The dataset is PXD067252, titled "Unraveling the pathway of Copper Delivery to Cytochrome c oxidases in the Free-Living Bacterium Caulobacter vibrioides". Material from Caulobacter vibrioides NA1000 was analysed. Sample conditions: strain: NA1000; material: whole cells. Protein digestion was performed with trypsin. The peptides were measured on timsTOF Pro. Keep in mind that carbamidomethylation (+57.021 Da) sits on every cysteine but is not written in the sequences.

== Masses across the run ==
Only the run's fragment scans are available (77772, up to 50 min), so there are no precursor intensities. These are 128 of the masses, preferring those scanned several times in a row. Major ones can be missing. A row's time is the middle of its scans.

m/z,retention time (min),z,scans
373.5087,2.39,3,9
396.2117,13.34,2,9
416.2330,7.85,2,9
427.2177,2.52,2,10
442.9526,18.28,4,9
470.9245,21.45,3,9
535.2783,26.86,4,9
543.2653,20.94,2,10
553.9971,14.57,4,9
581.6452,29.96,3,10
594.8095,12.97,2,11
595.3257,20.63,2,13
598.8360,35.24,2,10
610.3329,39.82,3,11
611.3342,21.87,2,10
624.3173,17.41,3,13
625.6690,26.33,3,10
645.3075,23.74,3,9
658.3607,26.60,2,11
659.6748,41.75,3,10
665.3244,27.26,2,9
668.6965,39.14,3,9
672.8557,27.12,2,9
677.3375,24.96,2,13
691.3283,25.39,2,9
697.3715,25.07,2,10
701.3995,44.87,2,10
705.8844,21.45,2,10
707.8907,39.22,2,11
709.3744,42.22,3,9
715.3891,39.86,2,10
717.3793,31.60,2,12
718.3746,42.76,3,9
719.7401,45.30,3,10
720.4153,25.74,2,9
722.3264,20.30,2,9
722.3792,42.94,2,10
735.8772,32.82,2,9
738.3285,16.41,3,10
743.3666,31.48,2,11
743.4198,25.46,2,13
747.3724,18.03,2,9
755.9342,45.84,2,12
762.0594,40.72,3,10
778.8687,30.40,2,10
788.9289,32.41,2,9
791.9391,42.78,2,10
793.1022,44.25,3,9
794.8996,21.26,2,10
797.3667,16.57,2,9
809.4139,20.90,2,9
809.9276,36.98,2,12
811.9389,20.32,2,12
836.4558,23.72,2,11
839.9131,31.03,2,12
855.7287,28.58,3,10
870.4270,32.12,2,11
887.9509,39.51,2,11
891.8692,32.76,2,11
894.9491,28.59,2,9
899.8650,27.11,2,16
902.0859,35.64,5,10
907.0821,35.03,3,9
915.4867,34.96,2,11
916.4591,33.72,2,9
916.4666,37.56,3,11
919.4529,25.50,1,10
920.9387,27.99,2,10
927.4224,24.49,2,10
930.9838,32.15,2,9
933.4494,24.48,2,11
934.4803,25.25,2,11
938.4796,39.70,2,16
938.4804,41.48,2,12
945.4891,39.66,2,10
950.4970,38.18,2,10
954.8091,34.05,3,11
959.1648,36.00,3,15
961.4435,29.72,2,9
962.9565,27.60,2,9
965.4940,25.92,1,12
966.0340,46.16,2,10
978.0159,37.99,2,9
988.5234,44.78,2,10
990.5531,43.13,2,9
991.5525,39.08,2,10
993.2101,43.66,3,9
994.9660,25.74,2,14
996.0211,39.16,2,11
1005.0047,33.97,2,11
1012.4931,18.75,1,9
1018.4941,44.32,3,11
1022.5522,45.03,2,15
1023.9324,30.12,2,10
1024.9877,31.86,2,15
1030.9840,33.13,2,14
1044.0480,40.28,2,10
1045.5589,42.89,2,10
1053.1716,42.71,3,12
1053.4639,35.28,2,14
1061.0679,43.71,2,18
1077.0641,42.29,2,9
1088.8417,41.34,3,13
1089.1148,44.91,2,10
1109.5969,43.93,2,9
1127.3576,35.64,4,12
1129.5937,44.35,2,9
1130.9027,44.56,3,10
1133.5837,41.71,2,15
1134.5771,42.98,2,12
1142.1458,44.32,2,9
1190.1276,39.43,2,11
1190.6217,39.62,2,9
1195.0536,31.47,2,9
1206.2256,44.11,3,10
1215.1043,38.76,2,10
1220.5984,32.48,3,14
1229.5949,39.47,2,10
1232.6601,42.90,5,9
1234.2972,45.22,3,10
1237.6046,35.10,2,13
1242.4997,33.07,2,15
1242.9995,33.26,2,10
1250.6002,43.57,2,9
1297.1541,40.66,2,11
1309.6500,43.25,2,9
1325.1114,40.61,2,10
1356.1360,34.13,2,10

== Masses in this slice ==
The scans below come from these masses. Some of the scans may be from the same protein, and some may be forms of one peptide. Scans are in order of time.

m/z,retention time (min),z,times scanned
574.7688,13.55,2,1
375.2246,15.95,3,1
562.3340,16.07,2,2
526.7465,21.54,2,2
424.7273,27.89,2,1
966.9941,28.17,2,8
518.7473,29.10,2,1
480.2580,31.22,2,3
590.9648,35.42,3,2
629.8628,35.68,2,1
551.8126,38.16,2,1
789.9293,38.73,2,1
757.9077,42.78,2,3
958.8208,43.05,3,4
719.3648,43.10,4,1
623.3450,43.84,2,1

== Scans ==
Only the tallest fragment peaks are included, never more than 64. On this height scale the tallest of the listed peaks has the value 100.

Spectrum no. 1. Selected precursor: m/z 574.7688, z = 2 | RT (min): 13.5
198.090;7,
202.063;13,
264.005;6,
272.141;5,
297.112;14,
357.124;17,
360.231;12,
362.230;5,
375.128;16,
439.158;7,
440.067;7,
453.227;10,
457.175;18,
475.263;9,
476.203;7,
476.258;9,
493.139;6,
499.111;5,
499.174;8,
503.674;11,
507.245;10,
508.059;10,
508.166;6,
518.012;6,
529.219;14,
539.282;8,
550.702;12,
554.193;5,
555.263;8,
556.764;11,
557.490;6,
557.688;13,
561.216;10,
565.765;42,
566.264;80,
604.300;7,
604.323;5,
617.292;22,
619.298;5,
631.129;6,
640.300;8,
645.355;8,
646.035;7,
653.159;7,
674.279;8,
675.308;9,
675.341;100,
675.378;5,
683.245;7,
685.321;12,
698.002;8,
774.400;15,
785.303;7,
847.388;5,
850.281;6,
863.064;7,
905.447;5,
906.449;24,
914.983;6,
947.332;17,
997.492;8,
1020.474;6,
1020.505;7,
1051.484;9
Peaks accounted for: y6 at 675.341, prec-NH3++ at 566.264, prec-H2O++ at 565.765, b4-NH3 at 457.175, b3-H2O at 357.124, b3 at 375.128, y7 at 774.400, y3 at 360.231, y8++ at 453.227, y4 at 475.263, b6 at 674.279, y5 at 604.300, y9 at 1020.474, y8 at 905.447
Call: QDMVAEDGKR [high, 99%]
Protein: PAS-family GGDEF/EAL protein (CCNA_00692, A0A0H3C5D0)

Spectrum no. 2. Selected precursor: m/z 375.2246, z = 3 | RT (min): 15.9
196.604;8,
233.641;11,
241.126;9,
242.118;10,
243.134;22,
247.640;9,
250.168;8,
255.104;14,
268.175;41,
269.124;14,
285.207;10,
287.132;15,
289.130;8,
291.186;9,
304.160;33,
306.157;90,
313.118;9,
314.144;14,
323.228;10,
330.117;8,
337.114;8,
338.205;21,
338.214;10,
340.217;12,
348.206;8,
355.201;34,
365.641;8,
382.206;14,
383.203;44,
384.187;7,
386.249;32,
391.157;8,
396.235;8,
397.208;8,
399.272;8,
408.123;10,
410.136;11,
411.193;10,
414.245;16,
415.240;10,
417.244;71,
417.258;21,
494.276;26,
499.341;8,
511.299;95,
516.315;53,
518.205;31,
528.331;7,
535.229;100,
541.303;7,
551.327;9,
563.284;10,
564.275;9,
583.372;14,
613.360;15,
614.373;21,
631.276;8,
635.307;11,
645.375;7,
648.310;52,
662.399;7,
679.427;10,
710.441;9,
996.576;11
Peaks accounted for: b4 at 511.299, y3 at 417.244, y4 at 516.315, int. REP at 383.203, b2-NH3 at 268.175, y2 at 304.160, a3 at 386.249, b4-NH3 at 494.276, b3 at 414.245, y2-NH3 at 287.132, y5 at 613.360, b2 at 285.207, b4-NH3++ at 247.640, b3-H2O at 396.235
Call: KREPPVLER [high, 99%]
Protein: Phosphatidylglycerophosphate synthase (CCNA_01217, A0A0H3C8X4)

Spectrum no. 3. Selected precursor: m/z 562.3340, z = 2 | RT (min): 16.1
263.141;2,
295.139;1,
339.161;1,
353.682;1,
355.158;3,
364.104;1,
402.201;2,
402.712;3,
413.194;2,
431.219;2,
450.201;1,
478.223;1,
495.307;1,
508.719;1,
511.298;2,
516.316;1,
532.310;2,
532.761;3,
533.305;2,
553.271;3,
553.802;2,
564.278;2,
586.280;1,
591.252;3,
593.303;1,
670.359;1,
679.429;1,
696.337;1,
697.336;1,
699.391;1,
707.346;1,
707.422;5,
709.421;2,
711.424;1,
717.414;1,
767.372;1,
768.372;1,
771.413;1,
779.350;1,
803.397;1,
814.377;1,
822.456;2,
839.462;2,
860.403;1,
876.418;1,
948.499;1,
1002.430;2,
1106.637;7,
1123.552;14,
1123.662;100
Peaks accounted for: prec at 1123.662, b6 at 707.422, y7 at 839.462, b4 at 511.298, y4 at 516.316, a6 at 679.429
Call: KREPPVLER [fairly high, 90%]
Protein: Phosphatidylglycerophosphate synthase (CCNA_01217, A0A0H3C8X4)

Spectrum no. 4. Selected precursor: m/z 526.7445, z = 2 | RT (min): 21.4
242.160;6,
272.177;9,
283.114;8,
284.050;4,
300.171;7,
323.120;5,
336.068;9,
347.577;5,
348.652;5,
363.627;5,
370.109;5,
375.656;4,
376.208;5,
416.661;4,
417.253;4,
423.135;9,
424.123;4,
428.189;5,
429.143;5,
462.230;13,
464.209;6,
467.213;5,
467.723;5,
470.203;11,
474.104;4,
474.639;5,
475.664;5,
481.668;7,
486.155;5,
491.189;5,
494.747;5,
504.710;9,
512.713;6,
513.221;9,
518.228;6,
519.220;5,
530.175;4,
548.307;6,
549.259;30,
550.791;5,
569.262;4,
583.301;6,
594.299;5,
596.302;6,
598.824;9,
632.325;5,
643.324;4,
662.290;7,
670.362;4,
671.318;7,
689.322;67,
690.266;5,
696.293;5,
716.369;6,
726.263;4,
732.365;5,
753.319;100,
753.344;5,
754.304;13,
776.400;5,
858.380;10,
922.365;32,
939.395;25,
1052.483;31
Peaks accounted for: y7 at 753.319, y7-CH4SO at 689.322, y8-NH3 at 922.365, prec at 1052.483, y5 at 549.259, y8 at 939.395, y4 at 462.230, y8++ at 470.203, a2 at 272.177, b2 at 300.171, prec-NH3++ at 518.228, prec-CH4SO++ at 494.747, y6 at 696.293, y6++ at 348.652
Call: IWGM(ox)SSAER [high, 99%]
Protein: Phosphatidylglycerophosphate synthase (CCNA_01217, A0A0H3C8X4)

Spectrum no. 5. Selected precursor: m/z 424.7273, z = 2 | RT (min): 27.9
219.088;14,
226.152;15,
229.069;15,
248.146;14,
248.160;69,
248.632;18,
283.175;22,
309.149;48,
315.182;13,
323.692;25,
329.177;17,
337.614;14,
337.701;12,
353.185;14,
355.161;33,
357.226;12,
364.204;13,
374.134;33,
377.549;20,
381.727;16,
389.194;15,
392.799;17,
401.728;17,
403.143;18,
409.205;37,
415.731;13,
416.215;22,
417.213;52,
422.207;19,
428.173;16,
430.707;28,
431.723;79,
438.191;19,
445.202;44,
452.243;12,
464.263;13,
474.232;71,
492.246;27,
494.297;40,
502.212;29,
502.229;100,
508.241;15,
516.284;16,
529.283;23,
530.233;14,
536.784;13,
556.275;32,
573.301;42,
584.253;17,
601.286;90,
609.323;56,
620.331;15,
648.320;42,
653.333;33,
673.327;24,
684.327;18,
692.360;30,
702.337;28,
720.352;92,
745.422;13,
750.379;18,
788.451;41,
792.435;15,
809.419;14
Peaks accounted for: b5 at 502.229, a5 at 474.232, y2 at 248.160, y5 at 609.323, y4 at 494.297, b4 at 355.161, y6 at 692.360, prec-NH3++ at 416.215, b7-H2O at 684.327
Call: GVT(-h2o)DFVTK [fairly high, 85%]; else something else [very low, 15%]
Protein: Phosphatidylglycerophosphate synthase (CCNA_01217, A0A0H3C8X4)

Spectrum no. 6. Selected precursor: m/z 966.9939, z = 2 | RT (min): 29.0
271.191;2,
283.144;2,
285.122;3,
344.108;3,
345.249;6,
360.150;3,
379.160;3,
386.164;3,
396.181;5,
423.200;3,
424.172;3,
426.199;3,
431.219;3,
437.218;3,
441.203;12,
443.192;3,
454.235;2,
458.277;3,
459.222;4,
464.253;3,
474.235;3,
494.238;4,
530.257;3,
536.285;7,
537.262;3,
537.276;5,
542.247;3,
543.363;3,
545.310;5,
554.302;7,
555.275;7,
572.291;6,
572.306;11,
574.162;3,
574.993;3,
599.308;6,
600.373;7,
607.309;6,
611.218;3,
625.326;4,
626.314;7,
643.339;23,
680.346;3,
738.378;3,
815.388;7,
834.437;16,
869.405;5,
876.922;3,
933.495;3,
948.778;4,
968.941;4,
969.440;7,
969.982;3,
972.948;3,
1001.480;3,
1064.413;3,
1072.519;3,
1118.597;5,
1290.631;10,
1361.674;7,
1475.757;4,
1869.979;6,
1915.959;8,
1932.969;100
Peaks accounted for: prec at 1932.969, b7 at 643.339, y8 at 834.437, b5-H2O at 441.203, b6 at 572.306, y13 at 1290.631, b9 at 815.388, y6 at 600.373, b6-NH3 at 555.275, b7-NH3 at 626.314, y14 at 1361.674, y3 at 345.249, y11 at 1118.597, b5 at 459.222, b7-H2O at 625.326, y9 at 933.495, b4 at 360.150
Call: NGSTVIAGDGQVSM(ox)GPTVVK [fairly high, 90%]
Protein: ATP-dependent protease subunit HslV (hslV, Q9A239)

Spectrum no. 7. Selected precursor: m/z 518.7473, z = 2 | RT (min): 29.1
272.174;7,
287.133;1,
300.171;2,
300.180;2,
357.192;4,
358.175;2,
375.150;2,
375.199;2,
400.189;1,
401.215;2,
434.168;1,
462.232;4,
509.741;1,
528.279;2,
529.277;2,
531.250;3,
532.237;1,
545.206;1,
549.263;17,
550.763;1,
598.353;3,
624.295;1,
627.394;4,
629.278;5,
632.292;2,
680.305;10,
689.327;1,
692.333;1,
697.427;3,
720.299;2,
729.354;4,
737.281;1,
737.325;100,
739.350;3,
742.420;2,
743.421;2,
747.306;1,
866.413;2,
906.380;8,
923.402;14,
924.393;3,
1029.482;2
Compared with scan 4, the neutral mass is about 15.99 Da lighter. Recurring here: scan 4's b2, y4 and y5. Moved by the same mass: that scan's y6 to 680.305, y7 to 737.325, y8 to 923.402.
Peaks accounted for: y7 at 737.325, y5 at 549.263, y8 at 923.402, y6 at 680.305, y8-NH3 at 906.380, a2 at 272.174, y4 at 462.232, b3 at 357.192, y5-H2O at 531.250, y3 at 375.199, y7-NH3 at 720.299, b2 at 300.171, y3-NH3 at 358.175, int. WGM at 375.150, prec-H2O++ at 509.741, y2-NH3 at 287.133, y5-NH3 at 532.237
Call: IWGMSSAER [high, 99%]
Protein: Phosphatidylglycerophosphate synthase (CCNA_01217, A0A0H3C8X4)
Probably co-isolated: KPTGTLVLDAVRPGK, 3+, precursor 517.98. Ions: b6 at 598.353, y6 at 627.394, b7 at 697.427, y7 at 742.420

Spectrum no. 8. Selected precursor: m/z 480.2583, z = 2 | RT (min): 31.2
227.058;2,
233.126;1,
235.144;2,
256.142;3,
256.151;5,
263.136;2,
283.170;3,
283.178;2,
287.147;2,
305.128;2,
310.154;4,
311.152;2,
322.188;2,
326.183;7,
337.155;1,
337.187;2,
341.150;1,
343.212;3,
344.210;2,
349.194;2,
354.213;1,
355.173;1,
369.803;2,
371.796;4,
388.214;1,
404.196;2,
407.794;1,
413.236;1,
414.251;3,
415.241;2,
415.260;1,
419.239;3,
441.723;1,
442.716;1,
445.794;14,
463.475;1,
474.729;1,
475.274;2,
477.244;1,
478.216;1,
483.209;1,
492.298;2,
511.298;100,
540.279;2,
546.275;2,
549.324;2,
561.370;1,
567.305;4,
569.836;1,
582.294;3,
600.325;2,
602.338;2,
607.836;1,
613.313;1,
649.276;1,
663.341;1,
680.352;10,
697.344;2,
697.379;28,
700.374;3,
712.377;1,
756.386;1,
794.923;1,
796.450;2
Peaks accounted for: y5 at 511.298, y6 at 697.379, y6-NH3 at 680.352, y3-NH3 at 326.183, y5++ at 256.151, y4 at 414.251, y3 at 343.212, int. PAPA at 337.187, a2 at 235.144, b2 at 263.136, b4 at 546.275, y6++ at 349.194, y7 at 796.450
Call: YVWPAPAR [high, 99%]
Protein: Phosphatidylglycerophosphate synthase (CCNA_01217, A0A0H3C8X4)

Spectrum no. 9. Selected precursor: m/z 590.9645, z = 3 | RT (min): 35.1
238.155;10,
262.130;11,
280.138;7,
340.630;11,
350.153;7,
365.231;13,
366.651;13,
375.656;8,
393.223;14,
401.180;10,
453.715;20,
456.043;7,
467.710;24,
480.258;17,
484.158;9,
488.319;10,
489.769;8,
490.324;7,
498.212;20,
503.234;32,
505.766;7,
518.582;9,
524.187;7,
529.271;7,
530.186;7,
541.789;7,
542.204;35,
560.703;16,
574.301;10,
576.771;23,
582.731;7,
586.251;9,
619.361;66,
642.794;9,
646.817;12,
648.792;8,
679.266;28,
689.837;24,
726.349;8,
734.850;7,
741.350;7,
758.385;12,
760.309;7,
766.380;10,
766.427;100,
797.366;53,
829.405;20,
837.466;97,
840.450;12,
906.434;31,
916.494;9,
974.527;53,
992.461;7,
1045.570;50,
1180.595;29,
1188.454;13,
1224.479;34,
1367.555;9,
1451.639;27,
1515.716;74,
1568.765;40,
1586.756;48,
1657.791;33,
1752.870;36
Peaks accounted for: y6 at 766.427, y7 at 837.466, y13 at 1515.716, y5 at 619.361, b8 at 797.366, y8 at 974.527, y9 at 1045.570, y14 at 1586.756, y14-H2O at 1568.765, y15 at 1657.791, b10++ at 503.234, y12++ at 689.837, b9++ at 467.710, b11++ at 576.771, y15++ at 829.405, b5 at 480.258, b4 at 393.223, a4 at 365.231, b3-H2O at 238.155, y4 at 488.319, int. AFM at 350.153
Call: LAAHSMDAHAFMLTVR [high, 99%]
Protein: Acyl-CoA dehydrogenase (CCNA_02128, A0A0H3CB66)

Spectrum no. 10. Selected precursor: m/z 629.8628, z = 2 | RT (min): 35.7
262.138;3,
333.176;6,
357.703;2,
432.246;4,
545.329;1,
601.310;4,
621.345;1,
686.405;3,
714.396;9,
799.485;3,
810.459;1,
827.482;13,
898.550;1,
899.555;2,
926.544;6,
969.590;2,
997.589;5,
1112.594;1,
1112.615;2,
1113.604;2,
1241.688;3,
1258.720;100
Peaks accounted for: prec at 1258.720, b7 at 827.482, b6 at 714.396, b8 at 926.544, y3 at 333.176, b9 at 997.589, b5 at 601.310, y4 at 432.246, a7 at 799.485, a6 at 686.405, y2 at 262.138, a9 at 969.590, b10 at 1112.615, b6++ at 357.703, y5 at 545.329, a8 at 898.550, b7-NH3 at 810.459, prec-NH3++ at 621.345
Call: RLEAMLLVADK [high, 99%]
Protein: ATP-dependent protease subunit HslV (hslV, Q9A239)

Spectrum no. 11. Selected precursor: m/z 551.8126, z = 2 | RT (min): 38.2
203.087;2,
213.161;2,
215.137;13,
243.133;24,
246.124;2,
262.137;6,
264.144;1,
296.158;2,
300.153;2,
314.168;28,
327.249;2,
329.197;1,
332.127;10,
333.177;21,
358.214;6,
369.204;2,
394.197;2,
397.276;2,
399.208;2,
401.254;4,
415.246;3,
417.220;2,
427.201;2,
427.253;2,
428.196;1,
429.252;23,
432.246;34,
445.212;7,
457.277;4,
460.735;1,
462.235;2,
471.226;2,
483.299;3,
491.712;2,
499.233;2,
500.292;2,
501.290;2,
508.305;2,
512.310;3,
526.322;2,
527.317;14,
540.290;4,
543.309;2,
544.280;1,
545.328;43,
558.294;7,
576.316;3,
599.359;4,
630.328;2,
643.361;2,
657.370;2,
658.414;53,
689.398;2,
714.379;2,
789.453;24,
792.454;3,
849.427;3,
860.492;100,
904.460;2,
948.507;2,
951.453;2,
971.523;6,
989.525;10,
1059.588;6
Relative to scan 10, this peptide measures about 156.10 Da lighter. Recurring here: that scan's y2, y3, y4 and y5. Shifted by that mass: scan 10's b5 to 445.212 (b4 here), b6 to 558.294 (b5 here).
Peaks accounted for: y8 at 860.492, y6 at 658.414, y5 at 545.328, y4 at 432.246, b3 at 314.168, y7 at 789.453, b2 at 243.133, int. AMLL at 429.252, y3 at 333.177, y5-H2O at 527.317, a2 at 215.137, int. EAM at 332.127, y9 at 989.525, b5 at 558.294, b4 at 445.212, y2 at 262.137, int. MLL at 358.214, y9-H2O at 971.523, b5-H2O at 540.290, b3-H2O at 296.158, b4-H2O at 427.201, int. LV at 213.161, int. AM at 203.087, prec-NH3++ at 543.309
Call: LEAMLLVADK [high, 99%]
Protein: ATP-dependent protease subunit HslV (hslV, Q9A239)

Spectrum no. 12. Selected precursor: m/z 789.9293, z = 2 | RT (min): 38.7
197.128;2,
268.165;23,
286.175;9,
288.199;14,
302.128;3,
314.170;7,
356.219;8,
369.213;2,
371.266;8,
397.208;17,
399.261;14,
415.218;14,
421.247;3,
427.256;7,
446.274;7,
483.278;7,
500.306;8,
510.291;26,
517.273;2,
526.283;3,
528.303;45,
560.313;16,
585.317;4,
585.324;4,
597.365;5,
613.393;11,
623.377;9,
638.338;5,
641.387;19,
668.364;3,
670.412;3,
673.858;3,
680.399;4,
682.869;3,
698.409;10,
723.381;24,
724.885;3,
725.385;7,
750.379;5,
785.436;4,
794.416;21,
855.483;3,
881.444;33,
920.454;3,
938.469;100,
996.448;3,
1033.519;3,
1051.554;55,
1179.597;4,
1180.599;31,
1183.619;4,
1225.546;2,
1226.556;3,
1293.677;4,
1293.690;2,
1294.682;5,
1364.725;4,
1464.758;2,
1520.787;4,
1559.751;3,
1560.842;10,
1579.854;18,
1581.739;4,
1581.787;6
Peaks accounted for: y9 at 938.469, y10 at 1051.554, b5 at 528.303, y8 at 881.444, y11 at 1180.599, b5-H2O at 510.291, y6 at 723.381, b3-H2O at 268.165, y7 at 794.416, b6 at 641.387, y5 at 560.313, b4 at 399.261, int. TALE at 415.218, y2 at 288.199, a6 at 613.393, b7 at 698.409, b6-H2O at 623.377, b3 at 286.175, a5 at 500.306, a4 at 371.266, int. LEL at 356.219, int. ALE at 314.170, int. ALEL at 427.256, y4 at 446.274, y12-H2O++ at 638.338, y12 iso1 at 1294.682, y13 at 1364.725, b7-H2O at 680.399, b8 at 785.436, y12 at 1293.677, a7 at 670.412, y9-H2O at 920.454, y14-NH3++ at 724.885, y13-H2O++ at 673.858, y10++ at 526.283, y13++ at 682.869, y10-H2O++ at 517.273, b2-H2O at 197.128
Call: LTALELGSAYNSALR [high, 99%]
Protein: Phosphatidylglycerophosphate synthase (CCNA_01217, A0A0H3C8X4)

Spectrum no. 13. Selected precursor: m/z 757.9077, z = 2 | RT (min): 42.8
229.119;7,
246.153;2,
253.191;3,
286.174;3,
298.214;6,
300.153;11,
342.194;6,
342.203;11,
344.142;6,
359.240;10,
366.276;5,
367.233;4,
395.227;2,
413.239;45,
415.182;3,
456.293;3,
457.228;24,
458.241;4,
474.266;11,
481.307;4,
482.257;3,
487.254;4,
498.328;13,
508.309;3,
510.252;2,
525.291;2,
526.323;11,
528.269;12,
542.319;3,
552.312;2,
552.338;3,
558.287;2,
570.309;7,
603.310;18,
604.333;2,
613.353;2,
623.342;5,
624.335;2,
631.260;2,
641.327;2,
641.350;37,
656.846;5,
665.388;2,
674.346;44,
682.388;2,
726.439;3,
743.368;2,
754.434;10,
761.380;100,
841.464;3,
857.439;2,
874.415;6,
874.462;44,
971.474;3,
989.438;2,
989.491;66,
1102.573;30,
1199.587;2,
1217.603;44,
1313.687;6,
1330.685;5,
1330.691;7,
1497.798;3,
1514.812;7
Peaks accounted for: y7 at 761.380, y9 at 989.491, b4 at 413.239, y6 at 674.346, y8 at 874.462, y11 at 1217.603, b6 at 641.350, y10 at 1102.573, int. IDLD at 457.228, y5 at 603.310, a5 at 498.328, int. LID at 342.203, b5 at 526.323, y4 at 474.266, int. DIA at 300.153, b7 at 754.434, y3 at 359.240, int. ID at 229.119, prec at 1514.812, b3 at 298.214, y12 at 1330.685, b6-H2O at 623.342, y12-H2O++ at 656.846, b8 at 841.464, a7 at 726.439, b5-H2O at 508.309, y9-H2O at 971.474, y11-H2O at 1199.587, b4-H2O at 395.227, y8-NH3 at 857.439, y7-H2O at 743.368, y2 at 246.153, a6 at 613.353
Call: ALIDLDLSAEDIAR [high, 99%]
Protein: ATP-dependent protease subunit HslV (hslV, Q9A239)

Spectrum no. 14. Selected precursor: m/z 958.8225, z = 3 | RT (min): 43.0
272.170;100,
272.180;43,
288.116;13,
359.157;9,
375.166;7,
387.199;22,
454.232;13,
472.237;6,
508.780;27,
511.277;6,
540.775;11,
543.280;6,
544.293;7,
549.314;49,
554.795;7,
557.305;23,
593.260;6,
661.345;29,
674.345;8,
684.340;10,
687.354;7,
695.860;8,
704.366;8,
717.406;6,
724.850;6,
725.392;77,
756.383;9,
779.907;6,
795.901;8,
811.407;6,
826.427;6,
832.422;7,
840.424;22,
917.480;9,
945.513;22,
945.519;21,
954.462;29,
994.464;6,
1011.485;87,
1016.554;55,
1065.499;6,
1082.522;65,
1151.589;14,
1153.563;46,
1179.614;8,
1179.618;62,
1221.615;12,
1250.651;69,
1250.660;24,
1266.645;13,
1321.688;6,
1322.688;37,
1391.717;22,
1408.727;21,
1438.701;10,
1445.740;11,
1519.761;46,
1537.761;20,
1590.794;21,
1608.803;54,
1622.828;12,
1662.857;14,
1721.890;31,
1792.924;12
Peaks accounted for: y2 at 272.170, y10 at 1011.485, y7 at 725.392, b13 at 1250.651, y11 at 1082.522, b11 at 1016.554, b17 at 1608.803, b6 at 549.314, b16-H2O at 1519.761, y12 at 1153.563, b18 at 1721.890, b14++ at 661.345, y9 at 954.462, b11++ at 508.780, y5 at 557.305, b10 at 945.513, y8 at 840.424, y3 at 387.199, b15 at 1408.727, b17-H2O at 1590.794, b16 at 1537.761, int. PAGLD at 454.232, y13 at 1266.645, b19 at 1792.924, int. AASE at 359.157, b17-H2O++ at 795.901, b15-H2O++ at 695.860, b12 at 1179.614, b9 at 832.422, b14 at 1321.688, y10-NH3 at 994.464, y11-NH3 at 1065.499, y15-H2O++ at 724.850, b8 at 717.406
Call: AVAVHAPADLAYAASEALAAGNDPAGLDPR [high, 99%]
Protein: Phosphatidylglycerophosphate synthase (CCNA_01217, A0A0H3C8X4)

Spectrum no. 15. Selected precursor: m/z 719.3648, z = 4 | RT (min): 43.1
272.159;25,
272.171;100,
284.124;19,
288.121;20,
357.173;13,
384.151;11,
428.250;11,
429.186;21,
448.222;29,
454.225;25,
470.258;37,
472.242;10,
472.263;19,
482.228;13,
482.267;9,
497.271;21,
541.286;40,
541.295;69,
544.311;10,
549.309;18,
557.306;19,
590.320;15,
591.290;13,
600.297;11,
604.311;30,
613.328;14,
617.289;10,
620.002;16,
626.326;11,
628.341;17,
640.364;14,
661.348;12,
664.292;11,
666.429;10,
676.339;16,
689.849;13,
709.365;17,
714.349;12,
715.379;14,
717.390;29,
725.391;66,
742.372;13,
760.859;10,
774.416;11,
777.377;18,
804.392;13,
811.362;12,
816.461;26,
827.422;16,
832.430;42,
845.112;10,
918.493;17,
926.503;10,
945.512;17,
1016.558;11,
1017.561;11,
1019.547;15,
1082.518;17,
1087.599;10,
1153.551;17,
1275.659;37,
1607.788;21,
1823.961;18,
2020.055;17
The same neutral mass as scan 14, in a different charge state and at about the same time. The peaks in common include that scan's b10, b11, b14++, y2, y5, y7, y11 and y12.
Peaks accounted for: y2 at 272.171, y7 at 725.391, b9 at 832.430, b8 at 717.390, int. PAGLD at 454.225, y17-NH3 at 1607.788, int. PAD at 284.124, y5 at 557.306, y16++ at 777.377, b6 at 549.309, b10 at 945.512, y6 at 628.341, y12 at 1153.551, y11 at 1082.518, b12++ at 590.320, y17-NH3++ at 804.392, b14++ at 661.348, int. GNDP at 384.151, b11 at 1016.558, b11 iso1 at 1017.561, y4-H2O at 482.267
Call: AVAVHAPADLAYAASEALAAGNDPAGLDPR [fairly high, 90%]
Protein: Phosphatidylglycerophosphate synthase (CCNA_01217, A0A0H3C8X4)
Probably co-isolated: AVADALVSQGVSQNVLGVDWK, 3+, precursor 719.39. Ions: b4 at 357.173, b6 at 541.295, y5 at 604.311, b7 at 640.364, y7 at 816.461

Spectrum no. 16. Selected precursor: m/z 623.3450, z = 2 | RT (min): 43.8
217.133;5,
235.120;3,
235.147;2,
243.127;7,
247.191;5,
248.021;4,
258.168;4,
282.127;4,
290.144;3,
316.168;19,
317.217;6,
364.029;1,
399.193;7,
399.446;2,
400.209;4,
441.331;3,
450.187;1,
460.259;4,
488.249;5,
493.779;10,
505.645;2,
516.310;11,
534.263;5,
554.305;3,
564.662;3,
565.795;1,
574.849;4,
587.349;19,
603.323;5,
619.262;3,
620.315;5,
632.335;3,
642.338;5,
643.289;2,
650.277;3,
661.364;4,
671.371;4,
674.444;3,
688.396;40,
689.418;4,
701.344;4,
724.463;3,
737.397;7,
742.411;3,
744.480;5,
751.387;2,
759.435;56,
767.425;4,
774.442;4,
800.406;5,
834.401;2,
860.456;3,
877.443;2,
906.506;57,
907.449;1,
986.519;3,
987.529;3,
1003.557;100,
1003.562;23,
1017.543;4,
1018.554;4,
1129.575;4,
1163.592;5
Peaks accounted for: y9 at 1003.557, y8 at 906.506, y7 at 759.435, y6 at 688.396, y5 at 587.349, y4 at 516.310, int. PFATA at 488.249, y6-NH3 at 671.371, y7-NH3 at 742.411, y9-NH3 at 986.519, y9-NH3 iso1 at 987.529, y2 at 290.144
Call: EIPFATALLDR [high, 99%]
Protein: PAS-family GGDEF/EAL protein (CCNA_00692, A0A0H3C5D0)

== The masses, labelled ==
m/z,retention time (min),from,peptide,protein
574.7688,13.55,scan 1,QDMVAEDGKR,PAS-family GGDEF/EAL protein (A0A0H3C5D0)
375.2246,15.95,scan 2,KREPPVLER,Phosphatidylglycerophosphate synthase (A0A0H3C8X4)
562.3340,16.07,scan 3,KREPPVLER,Phosphatidylglycerophosphate synthase (A0A0H3C8X4)
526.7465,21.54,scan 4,IWGM(ox)SSAER,Phosphatidylglycerophosphate synthase (A0A0H3C8X4)
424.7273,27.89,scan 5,GVT(-h2o)DFVTK,Phosphatidylglycerophosphate synthase (A0A0H3C8X4)
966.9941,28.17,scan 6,NGSTVIAGDGQVSM(ox)GPTVVK,hslV
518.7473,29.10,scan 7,IWGMSSAER,Phosphatidylglycerophosphate synthase (A0A0H3C8X4)
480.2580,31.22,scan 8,YVWPAPAR,Phosphatidylglycerophosphate synthase (A0A0H3C8X4)
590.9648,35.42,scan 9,LAAHSMDAHAFMLTVR,Acyl-CoA dehydrogenase (A0A0H3CB66)
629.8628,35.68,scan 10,RLEAMLLVADK,hslV
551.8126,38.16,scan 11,LEAMLLVADK,hslV
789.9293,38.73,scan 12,LTALELGSAYNSALR,Phosphatidylglycerophosphate synthase (A0A0H3C8X4)
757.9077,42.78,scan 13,ALIDLDLSAEDIAR,hslV
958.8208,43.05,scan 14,AVAVHAPADLAYAASEALAAGNDPAGLDPR,Phosphatidylglycerophosphate synthase (A0A0H3C8X4)
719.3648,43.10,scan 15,AVAVHAPADLAYAASEALAAGNDPAGLDPR,Phosphatidylglycerophosphate synthase (A0A0H3C8X4)
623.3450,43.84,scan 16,EIPFATALLDR,PAS-family GGDEF/EAL protein (A0A0H3C5D0)

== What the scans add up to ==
- Scans 1 and 16: 2 peptides of PAS-family GGDEF/EAL protein (CCNA_00692, A0A0H3C5D0). These scans cover residues 10-19 and 35-45 of its 694 residues.
- Scans 2, 3, 4, 5, 7, 8, 12, 14 and 15: 6 peptides of Phosphatidylglycerophosphate synthase (CCNA_01217, A0A0H3C8X4). These scans cover residues 21-29, 83-112, 116-139 and 159-174 of its 375 residues.
- Scans 6, 10, 11 and 13: 4 peptides of ATP-dependent protease subunit HslV (hslV, Q9A239). These scans cover residues 22-41, 103-113 and 153-166 of its 188 residues.